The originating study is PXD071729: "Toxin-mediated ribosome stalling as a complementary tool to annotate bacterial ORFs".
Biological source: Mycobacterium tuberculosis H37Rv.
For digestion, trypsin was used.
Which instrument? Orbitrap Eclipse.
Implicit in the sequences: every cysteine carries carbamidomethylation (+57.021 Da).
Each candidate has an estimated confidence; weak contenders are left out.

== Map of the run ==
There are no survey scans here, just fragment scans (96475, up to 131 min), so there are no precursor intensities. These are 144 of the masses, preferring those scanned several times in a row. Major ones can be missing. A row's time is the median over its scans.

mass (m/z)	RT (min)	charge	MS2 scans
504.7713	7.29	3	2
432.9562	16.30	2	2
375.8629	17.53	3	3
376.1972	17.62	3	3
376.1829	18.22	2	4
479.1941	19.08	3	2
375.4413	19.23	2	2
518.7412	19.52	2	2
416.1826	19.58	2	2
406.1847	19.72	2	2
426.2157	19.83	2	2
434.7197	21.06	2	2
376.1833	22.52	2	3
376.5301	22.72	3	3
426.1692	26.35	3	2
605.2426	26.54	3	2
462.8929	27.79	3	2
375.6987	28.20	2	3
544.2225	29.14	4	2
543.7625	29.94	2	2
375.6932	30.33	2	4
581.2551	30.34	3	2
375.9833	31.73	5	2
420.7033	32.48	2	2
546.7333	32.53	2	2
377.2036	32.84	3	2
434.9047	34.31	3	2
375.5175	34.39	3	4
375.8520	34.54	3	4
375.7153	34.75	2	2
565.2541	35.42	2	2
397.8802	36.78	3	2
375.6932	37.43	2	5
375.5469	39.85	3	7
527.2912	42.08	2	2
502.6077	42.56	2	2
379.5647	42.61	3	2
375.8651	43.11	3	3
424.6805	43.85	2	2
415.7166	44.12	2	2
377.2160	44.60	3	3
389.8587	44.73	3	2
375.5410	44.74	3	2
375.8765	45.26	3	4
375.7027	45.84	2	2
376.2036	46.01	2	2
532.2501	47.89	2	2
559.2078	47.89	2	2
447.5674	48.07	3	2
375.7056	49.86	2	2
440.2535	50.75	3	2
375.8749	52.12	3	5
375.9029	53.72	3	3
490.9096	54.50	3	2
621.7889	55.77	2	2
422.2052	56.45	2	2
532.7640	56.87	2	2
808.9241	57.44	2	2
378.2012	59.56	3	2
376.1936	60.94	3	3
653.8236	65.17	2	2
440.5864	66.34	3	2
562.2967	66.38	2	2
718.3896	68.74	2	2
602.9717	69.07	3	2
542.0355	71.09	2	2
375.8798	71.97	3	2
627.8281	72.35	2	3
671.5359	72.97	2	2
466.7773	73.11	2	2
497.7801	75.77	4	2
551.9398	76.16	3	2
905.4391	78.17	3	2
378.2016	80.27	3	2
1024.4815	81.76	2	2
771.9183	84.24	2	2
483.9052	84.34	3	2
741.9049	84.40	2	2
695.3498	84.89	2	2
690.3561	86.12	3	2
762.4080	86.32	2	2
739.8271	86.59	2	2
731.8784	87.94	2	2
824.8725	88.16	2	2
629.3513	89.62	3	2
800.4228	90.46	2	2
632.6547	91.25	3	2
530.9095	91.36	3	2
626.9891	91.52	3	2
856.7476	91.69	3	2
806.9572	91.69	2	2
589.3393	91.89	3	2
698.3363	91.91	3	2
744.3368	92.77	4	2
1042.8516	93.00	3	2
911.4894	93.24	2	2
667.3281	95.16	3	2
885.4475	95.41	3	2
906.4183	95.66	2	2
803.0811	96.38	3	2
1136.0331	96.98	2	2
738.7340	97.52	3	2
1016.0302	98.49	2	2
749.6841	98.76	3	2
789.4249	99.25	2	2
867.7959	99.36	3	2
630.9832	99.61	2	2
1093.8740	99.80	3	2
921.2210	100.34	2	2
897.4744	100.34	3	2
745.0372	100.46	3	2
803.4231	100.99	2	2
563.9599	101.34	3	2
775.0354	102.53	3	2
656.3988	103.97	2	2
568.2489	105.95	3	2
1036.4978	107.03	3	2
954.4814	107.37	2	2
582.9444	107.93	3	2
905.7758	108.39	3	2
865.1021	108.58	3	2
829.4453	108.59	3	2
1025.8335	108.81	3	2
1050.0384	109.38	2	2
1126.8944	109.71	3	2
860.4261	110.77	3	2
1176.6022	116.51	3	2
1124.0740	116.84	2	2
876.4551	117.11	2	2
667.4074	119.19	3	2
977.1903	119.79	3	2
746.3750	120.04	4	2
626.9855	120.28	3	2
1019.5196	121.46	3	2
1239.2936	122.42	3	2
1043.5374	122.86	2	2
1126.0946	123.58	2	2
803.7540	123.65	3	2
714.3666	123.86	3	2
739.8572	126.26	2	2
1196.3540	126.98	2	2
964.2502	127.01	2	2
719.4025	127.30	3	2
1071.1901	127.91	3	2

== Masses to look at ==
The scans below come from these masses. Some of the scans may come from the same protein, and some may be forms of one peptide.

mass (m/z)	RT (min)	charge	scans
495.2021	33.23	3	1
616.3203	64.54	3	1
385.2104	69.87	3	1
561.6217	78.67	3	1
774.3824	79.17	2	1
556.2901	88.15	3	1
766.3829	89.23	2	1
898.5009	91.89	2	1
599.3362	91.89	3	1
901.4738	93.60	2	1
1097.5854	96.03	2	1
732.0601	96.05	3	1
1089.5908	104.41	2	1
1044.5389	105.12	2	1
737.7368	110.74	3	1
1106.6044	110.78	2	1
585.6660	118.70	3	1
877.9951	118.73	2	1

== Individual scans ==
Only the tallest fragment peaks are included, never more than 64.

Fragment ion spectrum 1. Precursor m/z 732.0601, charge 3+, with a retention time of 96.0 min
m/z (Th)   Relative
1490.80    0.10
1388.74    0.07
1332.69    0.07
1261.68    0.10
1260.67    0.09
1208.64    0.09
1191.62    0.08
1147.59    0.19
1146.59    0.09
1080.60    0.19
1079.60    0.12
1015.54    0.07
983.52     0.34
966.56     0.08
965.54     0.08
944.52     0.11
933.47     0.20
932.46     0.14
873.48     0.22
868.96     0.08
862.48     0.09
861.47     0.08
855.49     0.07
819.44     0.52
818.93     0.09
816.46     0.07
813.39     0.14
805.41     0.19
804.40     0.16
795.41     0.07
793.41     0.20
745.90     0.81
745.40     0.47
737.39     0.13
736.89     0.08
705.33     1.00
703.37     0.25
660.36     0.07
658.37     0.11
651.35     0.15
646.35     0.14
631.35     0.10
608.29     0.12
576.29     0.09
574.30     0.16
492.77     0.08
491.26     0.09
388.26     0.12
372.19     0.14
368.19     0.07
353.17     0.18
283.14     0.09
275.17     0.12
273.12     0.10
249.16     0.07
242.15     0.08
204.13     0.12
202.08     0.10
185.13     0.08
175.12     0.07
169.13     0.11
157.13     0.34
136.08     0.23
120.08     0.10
What it could be:
1. GLPGLGGM[Oxidation]LGGGPVAAGLGNAASVGK - good
From: PPE family protein PPE26 (PPE26, Q79FK6)
Peaks accounted for: 204.13 y2, 646.35 y7, 703.37 y8, 816.46 y9, 862.48 b11-CH4SO, 873.48 y10, 944.52 y11, 983.52 b12, 1015.54 y12
Probably co-isolated: FSRPGLPVEYLQVPSASMGR, charge 3, m/z 731.05; its peaks: 175.12 y1, 658.37 b6, 705.33 y7, 804.40 y8, 932.46 y9, 1146.59 b10

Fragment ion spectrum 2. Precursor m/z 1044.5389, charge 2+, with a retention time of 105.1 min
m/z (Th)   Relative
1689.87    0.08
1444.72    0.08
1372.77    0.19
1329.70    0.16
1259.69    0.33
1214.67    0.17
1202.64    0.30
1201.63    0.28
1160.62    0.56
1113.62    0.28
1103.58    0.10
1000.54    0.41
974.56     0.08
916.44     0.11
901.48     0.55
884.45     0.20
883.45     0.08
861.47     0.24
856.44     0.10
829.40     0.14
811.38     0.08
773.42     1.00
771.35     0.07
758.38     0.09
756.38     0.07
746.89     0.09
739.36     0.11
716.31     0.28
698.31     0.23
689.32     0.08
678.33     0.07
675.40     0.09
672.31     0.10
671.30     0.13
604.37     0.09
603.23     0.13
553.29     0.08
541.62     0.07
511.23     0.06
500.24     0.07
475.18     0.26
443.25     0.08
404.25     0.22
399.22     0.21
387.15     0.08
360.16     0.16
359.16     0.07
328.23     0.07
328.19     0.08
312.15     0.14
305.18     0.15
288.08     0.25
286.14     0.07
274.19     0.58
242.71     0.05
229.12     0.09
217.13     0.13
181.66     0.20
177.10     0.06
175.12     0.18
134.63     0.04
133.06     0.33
What it could be:
1. DGDVDTLIVGELGEATVVTGK - firm
From: Uncharacterized protein Rv2629 (Rv2629, P9WL63)
Peaks accounted for: 286.14 int. VGE, 288.08 b3, 305.18 y3, 359.16 a4, 387.15 b4, 404.25 y4, 443.25 int. DTLI, 603.23 b6, 604.37 y6, 675.40 y7, 698.31 b7-H2O, 716.31 b7, 811.38 b8-H2O, 829.40 b8, 861.47 y9, 974.56 y10, 1103.58 y11, 1160.62 y12, 1259.69 y13, 1372.77 y14
Probably co-isolated: LGIDPFDDTLVQPSSIDVR, charge 2, m/z 1044.04; its peaks: 175.12 y1, 274.19 y2, 399.22 b4, 773.42 y7, 901.48 y8, 1000.54 y9, 1113.62 y10, 1214.67 y11, 1329.70 y12, 1444.72 y13

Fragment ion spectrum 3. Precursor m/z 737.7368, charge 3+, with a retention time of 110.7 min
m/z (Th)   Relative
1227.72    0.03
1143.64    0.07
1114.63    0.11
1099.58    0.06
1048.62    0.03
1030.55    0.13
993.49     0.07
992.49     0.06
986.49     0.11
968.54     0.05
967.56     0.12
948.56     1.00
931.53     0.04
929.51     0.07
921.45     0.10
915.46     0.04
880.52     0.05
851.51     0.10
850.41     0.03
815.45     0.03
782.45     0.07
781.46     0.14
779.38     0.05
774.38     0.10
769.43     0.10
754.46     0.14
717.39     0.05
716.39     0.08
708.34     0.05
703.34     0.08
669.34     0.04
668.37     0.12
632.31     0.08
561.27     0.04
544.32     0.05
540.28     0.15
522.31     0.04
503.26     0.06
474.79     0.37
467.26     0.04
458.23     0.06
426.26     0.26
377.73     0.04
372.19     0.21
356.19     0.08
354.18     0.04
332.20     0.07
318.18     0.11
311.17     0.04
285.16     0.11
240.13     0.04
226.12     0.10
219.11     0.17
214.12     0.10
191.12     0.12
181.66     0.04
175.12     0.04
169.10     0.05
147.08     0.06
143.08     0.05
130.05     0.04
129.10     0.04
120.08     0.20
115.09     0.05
What it could be:
1. AAAAAFEAAFAATVPPPLIAANR - firm
From: PPE family protein PPE26 (PPE26, Q79FK6)
Peaks accounted for: 115.09 a2, 120.08 immonium F, 143.08 b2, 175.12 y1, 214.12 b3, 285.16 b4, 356.19 b5, 377.73 y7++, 426.26 y8++, 474.79 y9++, 503.26 b6, 544.32 y5, 632.31 b7, 703.34 b8, 754.46 y7, 774.38 b9, 851.51 y8, 921.45 b10, 931.53 y9-NH3, 948.56 y9, 992.49 b11, 993.49 b11 isotope
Probably co-isolated: FAVLSDPQGAIFSVLKPAPQQ, charge 3, m/z 738.41; its peaks: 147.08 y1, 219.11 b2, 318.18 b3, 372.19 y3, 540.28 y5, 668.37 y6, 781.46 y7, 880.52 y8, 915.46 b9, 967.56 y9, 986.49 b10, 1099.58 b11, 1114.63 y10

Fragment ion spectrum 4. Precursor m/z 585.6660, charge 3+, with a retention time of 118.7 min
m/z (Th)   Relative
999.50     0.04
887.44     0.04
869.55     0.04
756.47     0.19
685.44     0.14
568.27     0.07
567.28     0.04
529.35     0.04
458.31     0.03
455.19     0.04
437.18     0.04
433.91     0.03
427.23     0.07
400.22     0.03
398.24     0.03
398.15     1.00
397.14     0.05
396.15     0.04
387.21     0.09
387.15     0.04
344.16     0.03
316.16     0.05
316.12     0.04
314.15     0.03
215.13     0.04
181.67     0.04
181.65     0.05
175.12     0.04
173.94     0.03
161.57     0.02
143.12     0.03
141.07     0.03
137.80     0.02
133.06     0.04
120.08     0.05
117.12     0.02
What it could be:
1. ADEALPFAAIAVGAALVR - good
From: Uncharacterized protein Rv2629 (Rv2629, P9WL63)
Peaks accounted for: 120.08 immonium F, 175.12 y1, 316.12 b3, 316.16 int. PFA, 387.15 b4, 387.21 int. PFAA, 458.31 y4, 529.35 y5, 685.44 y7, 756.47 y8, 869.55 y9, 999.50 b10

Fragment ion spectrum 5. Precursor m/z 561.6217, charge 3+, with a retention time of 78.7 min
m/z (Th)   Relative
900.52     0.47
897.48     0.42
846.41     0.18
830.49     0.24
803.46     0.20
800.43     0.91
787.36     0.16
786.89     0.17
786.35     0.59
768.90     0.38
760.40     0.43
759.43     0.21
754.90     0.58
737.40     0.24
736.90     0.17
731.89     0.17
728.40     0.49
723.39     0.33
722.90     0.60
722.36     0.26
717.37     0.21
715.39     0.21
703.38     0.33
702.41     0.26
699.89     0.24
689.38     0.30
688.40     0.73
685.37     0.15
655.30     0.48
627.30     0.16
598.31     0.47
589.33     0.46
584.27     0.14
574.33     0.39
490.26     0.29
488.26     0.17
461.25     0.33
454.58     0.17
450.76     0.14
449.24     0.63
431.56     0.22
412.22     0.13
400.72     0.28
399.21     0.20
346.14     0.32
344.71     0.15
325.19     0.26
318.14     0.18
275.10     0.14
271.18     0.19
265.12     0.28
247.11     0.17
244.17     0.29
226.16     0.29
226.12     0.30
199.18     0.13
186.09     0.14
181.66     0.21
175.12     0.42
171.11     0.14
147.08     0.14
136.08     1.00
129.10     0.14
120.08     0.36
What it could be:
1. YGFRPTVM[Oxidation]ARPPFAG - good
From: PPE family protein PPE26 (PPE26, Q79FK6)
Peaks accounted for: 120.08 immonium F, 136.08 immonium Y, 147.08 y2, 488.26 y13+++, 598.31 b10++, 715.39 y7, 722.36 b6, 728.40 y14-CH4SO++, 731.89 y13++, 760.40 y14++, 768.90 b13++
Probably co-isolated: M[Oxidation]LWHAMPPELNTAR, charge 3, m/z 561.61; its peaks: 175.12 y1, 461.25 y4, 574.33 y5, 584.27 b4, 655.30 b5, 703.38 y6, 786.35 b6, 800.43 y7, 897.48 y8

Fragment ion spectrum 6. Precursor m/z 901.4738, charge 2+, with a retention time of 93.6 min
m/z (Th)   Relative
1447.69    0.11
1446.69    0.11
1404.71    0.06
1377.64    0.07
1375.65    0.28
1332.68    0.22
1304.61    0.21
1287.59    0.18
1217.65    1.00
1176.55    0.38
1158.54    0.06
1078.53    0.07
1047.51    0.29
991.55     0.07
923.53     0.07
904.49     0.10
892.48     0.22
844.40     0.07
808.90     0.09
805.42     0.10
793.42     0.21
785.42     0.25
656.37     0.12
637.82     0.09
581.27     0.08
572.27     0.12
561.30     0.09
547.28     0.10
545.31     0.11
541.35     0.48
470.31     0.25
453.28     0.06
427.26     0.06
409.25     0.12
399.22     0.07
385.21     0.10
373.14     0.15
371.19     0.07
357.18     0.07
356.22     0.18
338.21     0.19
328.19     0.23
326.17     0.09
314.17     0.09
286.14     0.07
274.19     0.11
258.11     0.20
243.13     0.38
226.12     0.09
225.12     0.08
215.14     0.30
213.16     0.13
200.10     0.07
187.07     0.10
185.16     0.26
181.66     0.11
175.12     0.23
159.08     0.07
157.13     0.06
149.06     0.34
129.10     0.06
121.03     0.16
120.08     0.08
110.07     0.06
What it could be:
1. LVDAADPEVVFVSGEVR - firm
From: Uncharacterized protein Rv2629 (Rv2629, P9WL63)
Peaks accounted for: 120.08 immonium F, 175.12 y1, 185.16 a2, 213.16 b2, 258.11 int. DAA, 274.19 y2, 286.14 int. VDA, 326.17 int. PEV, 328.19 b3, 357.18 int. VDAA, 373.14 int. DAAD, 399.22 b4, 547.28 y5, 793.42 y7, 892.48 y8, 991.55 y9, 1217.65 y11, 1332.68 y12
Probably co-isolated: ELLAAQEFDEDAPVVR, charge 2, m/z 901.45; its peaks: 243.13 b2, 356.22 b3, 427.26 b4, 470.31 y4, 541.35 y5, 656.37 y6, 785.42 y7, 1047.51 y9, 1176.55 y10, 1304.61 y11, 1375.65 y12

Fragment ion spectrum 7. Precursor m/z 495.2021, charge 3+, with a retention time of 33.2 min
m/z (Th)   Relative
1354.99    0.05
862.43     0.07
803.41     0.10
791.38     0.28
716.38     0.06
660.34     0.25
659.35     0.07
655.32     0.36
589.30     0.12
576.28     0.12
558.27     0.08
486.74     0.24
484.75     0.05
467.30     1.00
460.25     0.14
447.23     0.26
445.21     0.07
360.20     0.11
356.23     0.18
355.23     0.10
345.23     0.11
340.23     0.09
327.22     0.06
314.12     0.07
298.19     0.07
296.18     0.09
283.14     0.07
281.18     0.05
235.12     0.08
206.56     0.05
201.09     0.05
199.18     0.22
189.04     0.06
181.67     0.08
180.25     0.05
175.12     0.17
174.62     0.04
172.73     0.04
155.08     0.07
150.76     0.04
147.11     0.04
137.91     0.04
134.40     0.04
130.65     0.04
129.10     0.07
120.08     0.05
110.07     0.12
What it could be: not identified

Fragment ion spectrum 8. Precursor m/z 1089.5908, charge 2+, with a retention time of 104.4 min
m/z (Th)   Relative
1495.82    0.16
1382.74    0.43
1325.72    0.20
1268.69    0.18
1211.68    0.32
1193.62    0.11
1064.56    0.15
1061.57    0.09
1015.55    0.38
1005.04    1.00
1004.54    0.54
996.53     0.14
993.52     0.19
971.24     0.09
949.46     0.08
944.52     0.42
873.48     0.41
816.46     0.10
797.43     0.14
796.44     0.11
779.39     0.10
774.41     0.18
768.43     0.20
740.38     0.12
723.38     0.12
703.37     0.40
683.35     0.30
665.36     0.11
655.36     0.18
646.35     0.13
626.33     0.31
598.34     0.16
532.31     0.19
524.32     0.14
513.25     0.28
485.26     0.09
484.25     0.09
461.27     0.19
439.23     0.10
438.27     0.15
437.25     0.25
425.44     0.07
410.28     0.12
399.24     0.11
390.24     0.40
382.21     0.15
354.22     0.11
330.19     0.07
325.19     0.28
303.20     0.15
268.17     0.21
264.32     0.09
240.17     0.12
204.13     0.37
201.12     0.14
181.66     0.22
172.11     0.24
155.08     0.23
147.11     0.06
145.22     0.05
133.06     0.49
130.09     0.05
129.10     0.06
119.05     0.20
Against scan 1, this peptide measures about 15.99 Da lighter. The peaks in common include that scan's y2, y7, y8, y9, y10, y11 and y12.
What it could be:
1. GLPGLGGMLGGGPVAAGLGNAASVGK - firm
From: PPE family protein PPE26 (PPE26, Q79FK6)
Peaks accounted for: 129.10 y1-H2O, 130.09 y1-NH3, 147.11 y1, 155.08 int. PG, 204.13 y2, 240.17 a3, 268.17 b3, 303.20 y3, 325.19 b4, 382.21 int. PGLGG, 390.24 y4, 410.28 a5, 438.27 b5, 461.27 y5, 513.25 int. PGLGGM, 532.31 y6, 626.33 y15-NH3++, 646.35 y7, 683.35 b8, 703.37 y8, 796.44 b9, 816.46 y9, 873.48 y10, 944.52 y11, 1004.54 y24++, 1005.04 y24++ isotope, 1015.55 y12, 1064.56 b13, 1211.68 y14, 1268.69 y15, 1325.72 y16, 1382.74 y17, 1495.82 y18

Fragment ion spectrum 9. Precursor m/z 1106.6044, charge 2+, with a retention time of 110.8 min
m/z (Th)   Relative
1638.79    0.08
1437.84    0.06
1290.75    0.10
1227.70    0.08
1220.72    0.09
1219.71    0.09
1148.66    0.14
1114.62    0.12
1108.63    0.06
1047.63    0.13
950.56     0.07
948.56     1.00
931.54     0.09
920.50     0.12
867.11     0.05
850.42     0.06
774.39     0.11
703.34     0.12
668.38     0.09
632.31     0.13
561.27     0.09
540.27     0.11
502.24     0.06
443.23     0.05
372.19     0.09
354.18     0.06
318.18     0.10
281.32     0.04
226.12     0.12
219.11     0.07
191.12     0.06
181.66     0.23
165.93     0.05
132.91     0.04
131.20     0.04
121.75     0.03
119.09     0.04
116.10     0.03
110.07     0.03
What it could be:
1. AAAAAFEAAFAATVPPPLIAANR as its M+1 isotope - good
From: PPE family protein PPE26 (PPE26, Q79FK6)
Peaks accounted for: 191.12 int. AF-CO, 219.11 int. AF, 632.31 b7, 703.34 b8, 774.39 b9, 931.54 y9-NH3, 948.56 y9, 1047.63 y10, 1148.66 y11, 1219.71 y12, 1220.72 y12 isotope, 1290.75 y13, 1437.84 y14

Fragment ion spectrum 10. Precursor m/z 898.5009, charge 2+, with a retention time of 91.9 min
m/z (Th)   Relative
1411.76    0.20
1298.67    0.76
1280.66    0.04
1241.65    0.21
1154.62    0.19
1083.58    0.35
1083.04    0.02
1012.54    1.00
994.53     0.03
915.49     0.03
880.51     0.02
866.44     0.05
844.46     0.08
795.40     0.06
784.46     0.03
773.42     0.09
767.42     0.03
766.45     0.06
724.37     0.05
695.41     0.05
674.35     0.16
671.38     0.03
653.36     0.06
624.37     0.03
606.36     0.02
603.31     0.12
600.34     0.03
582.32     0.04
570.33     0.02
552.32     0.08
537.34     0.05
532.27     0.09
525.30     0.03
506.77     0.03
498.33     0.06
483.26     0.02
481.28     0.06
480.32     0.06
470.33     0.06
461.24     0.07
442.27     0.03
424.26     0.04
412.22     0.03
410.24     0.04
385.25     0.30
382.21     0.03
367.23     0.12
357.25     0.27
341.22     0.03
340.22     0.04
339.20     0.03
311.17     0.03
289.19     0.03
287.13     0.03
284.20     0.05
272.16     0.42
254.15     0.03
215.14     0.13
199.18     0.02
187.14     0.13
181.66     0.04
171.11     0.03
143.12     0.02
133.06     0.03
What it could be:
1. TLGLIGSAAPAAVAAAGDAAK - firm
From: PPE family protein PPE26 (PPE26, Q79FK6)
Peaks accounted for: 143.12 int. LG-CO, 171.11 int. LG, 187.14 a2, 215.14 b2, 254.15 b3-H2O, 272.16 b3, 284.20 int. LGL, 287.13 int. GSAA, 289.19 y3, 311.17 int. AAPA, 339.20 int. PAAV, 341.22 int. GLIG, 357.25 a4, 367.23 b4-H2O, 385.25 b4, 410.24 int. PAAVA, 461.24 y5, 470.33 a5, 480.32 b5-H2O, 481.28 int. PAAVAA, 498.33 b5, 506.77 y12++, 532.27 y6, 537.34 b6-H2O, 603.31 y7, 624.37 b7-H2O, 674.35 y8, 695.41 b8-H2O, 766.45 b9-H2O, 773.42 y9, 784.46 b9, 844.46 y10, 915.49 y11, 994.53 y12-H2O, 1012.54 y12, 1083.58 y13, 1154.62 y14, 1241.65 y15, 1280.66 y16-H2O, 1298.67 y16, 1411.76 y17

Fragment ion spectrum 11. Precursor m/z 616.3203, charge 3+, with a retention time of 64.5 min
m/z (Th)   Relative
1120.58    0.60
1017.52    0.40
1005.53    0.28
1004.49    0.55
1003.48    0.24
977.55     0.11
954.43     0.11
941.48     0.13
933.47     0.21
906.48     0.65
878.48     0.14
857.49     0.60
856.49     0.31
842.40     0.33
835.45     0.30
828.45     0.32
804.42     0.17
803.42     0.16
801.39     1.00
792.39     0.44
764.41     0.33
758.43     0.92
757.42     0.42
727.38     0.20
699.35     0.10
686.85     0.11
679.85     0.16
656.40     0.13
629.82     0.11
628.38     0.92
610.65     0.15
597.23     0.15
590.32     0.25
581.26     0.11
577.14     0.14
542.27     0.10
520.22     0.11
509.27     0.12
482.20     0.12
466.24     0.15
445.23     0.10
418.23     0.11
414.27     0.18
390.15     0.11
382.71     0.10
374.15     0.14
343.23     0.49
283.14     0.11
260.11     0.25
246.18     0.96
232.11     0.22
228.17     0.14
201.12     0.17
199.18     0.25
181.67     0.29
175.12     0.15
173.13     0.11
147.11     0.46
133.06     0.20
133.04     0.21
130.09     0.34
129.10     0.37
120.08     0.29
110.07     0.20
What it could be:
1. RPTYVFAAVDHTGADVK - firm
From: Uncharacterized protein Rv2629 (Rv2629, P9WL63)
Peaks accounted for: 110.07 immonium H, 120.08 immonium F, 129.10 y1-H2O, 130.09 y1-NH3, 147.11 y1, 228.17 y2-H2O, 246.18 y2, 382.71 b6++, 418.23 b7++, 445.23 b8-NH3++, 542.27 y11++, 590.32 y6, 610.65 precursor-NH3+++, 679.85 b12++, 699.35 b13-H2O++, 727.38 y7, 764.41 b6, 792.39 b15-H2O++, 801.39 b15++, 835.45 b7, 842.40 y8, 906.48 b8, 941.48 y9, 1005.53 b9, 1120.58 b10
Probably co-isolated: GGVCVEPVLGSR, charge 2, m/z 615.32; its peaks: 175.12 y1, 374.15 b4, 628.38 y6, 757.42 y7, 856.49 y8

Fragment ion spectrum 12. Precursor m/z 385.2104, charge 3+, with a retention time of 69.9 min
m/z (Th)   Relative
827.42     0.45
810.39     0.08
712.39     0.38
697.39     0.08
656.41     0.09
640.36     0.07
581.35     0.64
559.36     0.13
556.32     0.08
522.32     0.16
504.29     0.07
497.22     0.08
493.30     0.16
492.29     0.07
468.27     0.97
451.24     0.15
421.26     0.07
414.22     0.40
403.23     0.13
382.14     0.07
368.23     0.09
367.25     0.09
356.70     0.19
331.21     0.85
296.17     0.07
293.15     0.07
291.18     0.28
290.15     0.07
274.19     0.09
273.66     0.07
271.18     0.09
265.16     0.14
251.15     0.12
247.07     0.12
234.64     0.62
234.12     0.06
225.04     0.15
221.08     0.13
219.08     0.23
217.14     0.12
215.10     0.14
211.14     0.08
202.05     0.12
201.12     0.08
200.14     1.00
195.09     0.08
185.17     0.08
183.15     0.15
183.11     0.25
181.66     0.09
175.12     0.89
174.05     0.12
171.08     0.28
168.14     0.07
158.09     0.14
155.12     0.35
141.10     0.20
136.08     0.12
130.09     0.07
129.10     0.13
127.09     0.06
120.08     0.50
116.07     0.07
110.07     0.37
What it could be: unassigned

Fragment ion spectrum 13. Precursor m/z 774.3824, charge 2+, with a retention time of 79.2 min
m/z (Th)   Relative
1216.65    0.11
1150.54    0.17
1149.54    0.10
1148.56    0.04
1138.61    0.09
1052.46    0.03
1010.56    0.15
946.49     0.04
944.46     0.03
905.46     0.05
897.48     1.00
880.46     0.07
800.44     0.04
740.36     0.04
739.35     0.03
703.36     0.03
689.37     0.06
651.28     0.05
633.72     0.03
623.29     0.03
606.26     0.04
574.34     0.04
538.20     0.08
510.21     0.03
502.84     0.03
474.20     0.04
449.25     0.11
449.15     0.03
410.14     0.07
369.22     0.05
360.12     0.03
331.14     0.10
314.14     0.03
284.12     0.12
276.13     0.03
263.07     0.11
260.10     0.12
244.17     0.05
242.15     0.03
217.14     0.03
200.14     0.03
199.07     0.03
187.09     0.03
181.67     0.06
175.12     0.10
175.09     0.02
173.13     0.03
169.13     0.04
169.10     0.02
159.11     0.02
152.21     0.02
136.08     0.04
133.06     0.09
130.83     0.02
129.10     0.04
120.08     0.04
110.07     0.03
What it could be:
1. M[Oxidation]DFGALPPEVNSVR - firm
From: PPE family protein PPE26 (PPE26, Q79FK6)
Peaks accounted for: 120.08 immonium F, 175.12 y1, 199.07 b2-CH4SO, 242.15 int. GAL, 263.07 b2, 276.13 int. FGA, 410.14 b3, 449.15 b4-H2O, 449.25 y8++, 474.20 b5-CH4SO, 538.20 b5, 574.34 y5, 623.29 a6, 651.28 b6, 703.36 y6, 800.44 y7, 880.46 y8-NH3, 897.48 y8, 1010.56 y9, 1138.61 y11

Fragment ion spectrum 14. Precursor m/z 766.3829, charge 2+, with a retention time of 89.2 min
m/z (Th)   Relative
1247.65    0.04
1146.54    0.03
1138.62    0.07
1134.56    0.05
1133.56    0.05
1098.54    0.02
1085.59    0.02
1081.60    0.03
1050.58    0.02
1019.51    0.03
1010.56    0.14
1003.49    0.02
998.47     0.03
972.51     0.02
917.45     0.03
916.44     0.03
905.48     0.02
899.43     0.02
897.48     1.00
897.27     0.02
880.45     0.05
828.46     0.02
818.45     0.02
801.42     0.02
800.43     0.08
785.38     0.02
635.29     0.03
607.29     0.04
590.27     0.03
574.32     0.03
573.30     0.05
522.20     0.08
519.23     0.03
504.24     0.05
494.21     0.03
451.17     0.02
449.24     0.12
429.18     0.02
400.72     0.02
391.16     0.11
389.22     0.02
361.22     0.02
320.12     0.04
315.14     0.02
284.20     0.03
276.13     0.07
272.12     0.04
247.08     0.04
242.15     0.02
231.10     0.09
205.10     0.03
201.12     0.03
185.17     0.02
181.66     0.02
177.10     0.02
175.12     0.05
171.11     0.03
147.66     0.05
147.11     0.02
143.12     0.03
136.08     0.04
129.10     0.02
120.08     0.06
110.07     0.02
Against scan 13, this peptide measures about 16.00 Da lighter. Shared peaks include that scan's y1, y5, y7, y8, y8++, y9 and y11. Moved by the same mass: scan 13's b2 to 247.08, b5 to 522.20, b6 to 635.29.
What it could be:
1. MDFGALPPEVNSVR - firm
From: PPE family protein PPE26 (PPE26, Q79FK6)
Peaks accounted for: 120.08 immonium F, 175.12 y1, 177.10 int. FG-CO, 205.10 int. FG, 242.15 int. GAL, 247.08 b2, 276.13 int. FGA, 320.12 int. DFG, 361.22 y3, 389.22 int. FGAL, 391.16 int. DFGA, 400.72 y7++, 449.24 y8++, 451.17 b4, 494.21 a5, 522.20 b5, 574.32 y5, 607.29 a6, 635.29 b6, 800.43 y7, 880.45 y8-NH3, 897.48 y8, 1010.56 y9, 1081.60 y10, 1138.62 y11

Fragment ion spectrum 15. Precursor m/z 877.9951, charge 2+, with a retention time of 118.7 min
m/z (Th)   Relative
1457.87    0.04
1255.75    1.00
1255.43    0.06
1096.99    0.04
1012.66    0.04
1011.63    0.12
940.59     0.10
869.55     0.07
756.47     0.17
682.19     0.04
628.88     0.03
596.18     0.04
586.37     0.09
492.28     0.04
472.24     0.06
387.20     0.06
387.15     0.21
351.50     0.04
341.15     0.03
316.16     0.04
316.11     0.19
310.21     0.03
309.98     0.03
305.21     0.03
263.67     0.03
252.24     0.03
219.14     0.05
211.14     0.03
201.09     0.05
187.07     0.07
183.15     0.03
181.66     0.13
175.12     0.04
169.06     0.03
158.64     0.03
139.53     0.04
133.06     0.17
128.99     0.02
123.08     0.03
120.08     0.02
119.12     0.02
The same neutral mass as scan 4, in a different charge state and at about the same time. Recurring here: that scan's b3, b4, y1, y8 and y9.
What it could be:
1. ADEALPFAAIAVGAALVR - firm
From: Uncharacterized protein Rv2629 (Rv2629, P9WL63)
Peaks accounted for: 120.08 immonium F, 169.06 b2-H2O, 175.12 y1, 183.15 int. LP-CO, 187.07 b2, 201.09 int. EA, 211.14 int. LP, 316.11 b3, 316.16 int. PFA, 387.15 b4, 387.20 int. PFAA, 586.37 y6, 756.47 y8, 869.55 y9, 940.59 y10, 1011.63 y11, 1255.75 y13

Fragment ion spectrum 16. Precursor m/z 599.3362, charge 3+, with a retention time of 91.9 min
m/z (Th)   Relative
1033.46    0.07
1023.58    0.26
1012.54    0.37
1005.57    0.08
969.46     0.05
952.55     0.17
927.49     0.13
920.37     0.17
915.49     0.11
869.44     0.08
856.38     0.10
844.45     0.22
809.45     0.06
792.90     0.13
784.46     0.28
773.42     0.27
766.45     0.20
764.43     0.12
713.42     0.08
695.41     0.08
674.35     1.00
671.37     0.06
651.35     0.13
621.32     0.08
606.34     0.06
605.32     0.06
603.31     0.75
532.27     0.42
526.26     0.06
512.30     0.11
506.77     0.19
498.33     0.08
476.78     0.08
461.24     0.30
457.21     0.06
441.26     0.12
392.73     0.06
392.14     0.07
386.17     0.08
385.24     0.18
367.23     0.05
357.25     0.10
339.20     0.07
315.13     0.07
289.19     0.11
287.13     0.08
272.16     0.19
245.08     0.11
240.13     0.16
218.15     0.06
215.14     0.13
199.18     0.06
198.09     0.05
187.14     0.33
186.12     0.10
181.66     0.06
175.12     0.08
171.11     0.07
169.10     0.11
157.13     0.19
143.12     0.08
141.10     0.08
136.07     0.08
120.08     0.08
Same neutral mass as scan 10, at another charge and at about the same time. Recurring here: scan 10's y6, y7, y8, y9, y10, y11, y12 and y12++.
What it could be:
1. TLGLIGSAAPAAVAAAGDAAK - firm
From: PPE family protein PPE26 (PPE26, Q79FK6)
Peaks accounted for: 141.10 int. AP-CO, 143.12 int. LG-CO, 169.10 int. AP, 171.11 int. LG, 187.14 a2, 215.14 b2, 218.15 y2, 240.13 int. AAP, 272.16 b3, 287.13 int. GSAA, 289.19 y3, 315.13 int. AAGD, 339.20 int. PAAV, 357.25 a4, 367.23 b4-H2O, 385.24 b4, 461.24 y5, 498.33 b5, 506.77 y12++, 532.27 y6, 603.31 y7, 621.32 y15++, 674.35 y8, 695.41 b8-H2O, 713.42 b8, 766.45 b9-H2O, 773.42 y9, 784.46 b9, 844.45 y10, 915.49 y11, 952.55 b11, 1005.57 b12-H2O, 1012.54 y12, 1023.58 b12

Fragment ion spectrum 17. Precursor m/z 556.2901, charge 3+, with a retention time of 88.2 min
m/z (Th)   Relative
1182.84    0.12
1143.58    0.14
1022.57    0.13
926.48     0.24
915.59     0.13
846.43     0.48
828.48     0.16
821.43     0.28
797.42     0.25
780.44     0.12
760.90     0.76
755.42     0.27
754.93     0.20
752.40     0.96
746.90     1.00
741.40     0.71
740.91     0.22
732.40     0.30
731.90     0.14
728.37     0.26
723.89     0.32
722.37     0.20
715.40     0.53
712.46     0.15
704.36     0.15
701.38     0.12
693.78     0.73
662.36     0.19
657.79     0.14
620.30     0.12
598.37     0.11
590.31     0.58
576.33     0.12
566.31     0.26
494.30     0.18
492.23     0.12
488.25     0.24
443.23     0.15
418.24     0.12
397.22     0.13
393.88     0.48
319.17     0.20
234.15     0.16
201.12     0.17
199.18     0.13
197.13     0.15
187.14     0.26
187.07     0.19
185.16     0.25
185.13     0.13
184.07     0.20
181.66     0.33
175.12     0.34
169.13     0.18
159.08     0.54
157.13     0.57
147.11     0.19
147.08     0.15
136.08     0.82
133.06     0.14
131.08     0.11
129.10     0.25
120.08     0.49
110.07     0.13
Relative to scan 5, this peptide measures about 15.99 Da lighter. Shared peaks include that scan's b6, y2 and y7. Moved by the same mass, divided by the ion's charge: scan 5's b10++ to 590.31, b13++ to 760.90, y13++ to 723.89, y14++ to 752.40.
What it could be:
1. YGFRPTVMARPPFAG - firm
From: PPE family protein PPE26 (PPE26, Q79FK6)
Peaks accounted for: 120.08 immonium F, 136.08 immonium Y, 147.08 y2, 488.25 y5, 590.31 b10++, 704.36 b6-H2O, 715.40 y7, 722.37 b6, 723.89 y13++, 752.40 y14++, 760.90 b13++, 821.43 b7, 846.43 y8, 1143.58 y11

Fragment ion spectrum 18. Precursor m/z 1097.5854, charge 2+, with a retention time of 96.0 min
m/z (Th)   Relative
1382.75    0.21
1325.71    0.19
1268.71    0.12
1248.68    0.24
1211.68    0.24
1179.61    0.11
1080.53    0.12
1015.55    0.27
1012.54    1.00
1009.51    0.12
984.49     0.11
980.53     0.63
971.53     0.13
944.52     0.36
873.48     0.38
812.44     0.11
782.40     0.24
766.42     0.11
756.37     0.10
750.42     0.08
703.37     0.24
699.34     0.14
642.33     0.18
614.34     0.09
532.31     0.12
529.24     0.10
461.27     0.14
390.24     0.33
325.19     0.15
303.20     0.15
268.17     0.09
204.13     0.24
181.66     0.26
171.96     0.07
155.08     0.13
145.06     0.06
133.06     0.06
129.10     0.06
The same neutral mass as scan 1, at another charge and at about the same time. The peaks in common include scan 1's y2, y8, y10, y11 and y12.
What it could be:
1. GLPGLGGM[Oxidation]LGGGPVAAGLGNAASVGK - firm
From: PPE family protein PPE26 (PPE26, Q79FK6)
Peaks accounted for: 129.10 y1-H2O, 155.08 int. PG, 204.13 y2, 268.17 b3, 303.20 y3, 325.19 b4, 390.24 y4, 461.27 y5, 529.24 int. PGLGGM[Oxidation], 532.31 y6, 699.34 b8, 703.37 y8, 812.44 b9, 873.48 y10, 944.52 y11, 980.53 y24-CH4SO++, 1012.54 y24++, 1015.55 y12, 1179.61 b14, 1211.68 y14, 1268.71 y15, 1325.71 y16, 1382.75 y17

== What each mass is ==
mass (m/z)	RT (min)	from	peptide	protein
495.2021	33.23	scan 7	unknown	-
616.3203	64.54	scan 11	RPTYVFAAVDHTGADVK	Rv2629
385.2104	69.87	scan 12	unknown	-
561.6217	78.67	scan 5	YGFRPTVM[Oxidation]ARPPFAG	PPE26
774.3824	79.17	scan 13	M[Oxidation]DFGALPPEVNSVR	PPE26
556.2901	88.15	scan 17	YGFRPTVMARPPFAG	PPE26
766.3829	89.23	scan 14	MDFGALPPEVNSVR	PPE26
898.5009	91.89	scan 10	TLGLIGSAAPAAVAAAGDAAK	PPE26
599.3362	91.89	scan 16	TLGLIGSAAPAAVAAAGDAAK	PPE26
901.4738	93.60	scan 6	LVDAADPEVVFVSGEVR	Rv2629
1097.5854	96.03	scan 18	GLPGLGGM[Oxidation]LGGGPVAAGLGNAASVGK	PPE26
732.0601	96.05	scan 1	GLPGLGGM[Oxidation]LGGGPVAAGLGNAASVGK	PPE26
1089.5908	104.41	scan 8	GLPGLGGMLGGGPVAAGLGNAASVGK	PPE26
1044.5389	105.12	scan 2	DGDVDTLIVGELGEATVVTGK	Rv2629
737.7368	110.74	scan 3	AAAAAFEAAFAATVPPPLIAANR	PPE26
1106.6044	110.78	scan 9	AAAAAFEAAFAATVPPPLIAANR as its M+1 isotope	PPE26
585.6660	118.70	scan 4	ADEALPFAAIAVGAALVR	Rv2629
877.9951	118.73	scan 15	ADEALPFAAIAVGAALVR	Rv2629

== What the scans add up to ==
- Scans 1, 3, 5, 8, 9, 10, 13, 14, 16, 17 and 18: 5 peptides of PPE family protein PPE26 (PPE26, Q79FK6). These scans cover residues 1-14, 92-114, 277-323 and 379-393 of its 393 residues.
- Scans 2, 4, 6, 11 and 15: 4 peptides of Uncharacterized protein Rv2629 (Rv2629, P9WL63). These scans cover residues 116-132, 187-203, 284-304 and 329-346 of its 374 residues.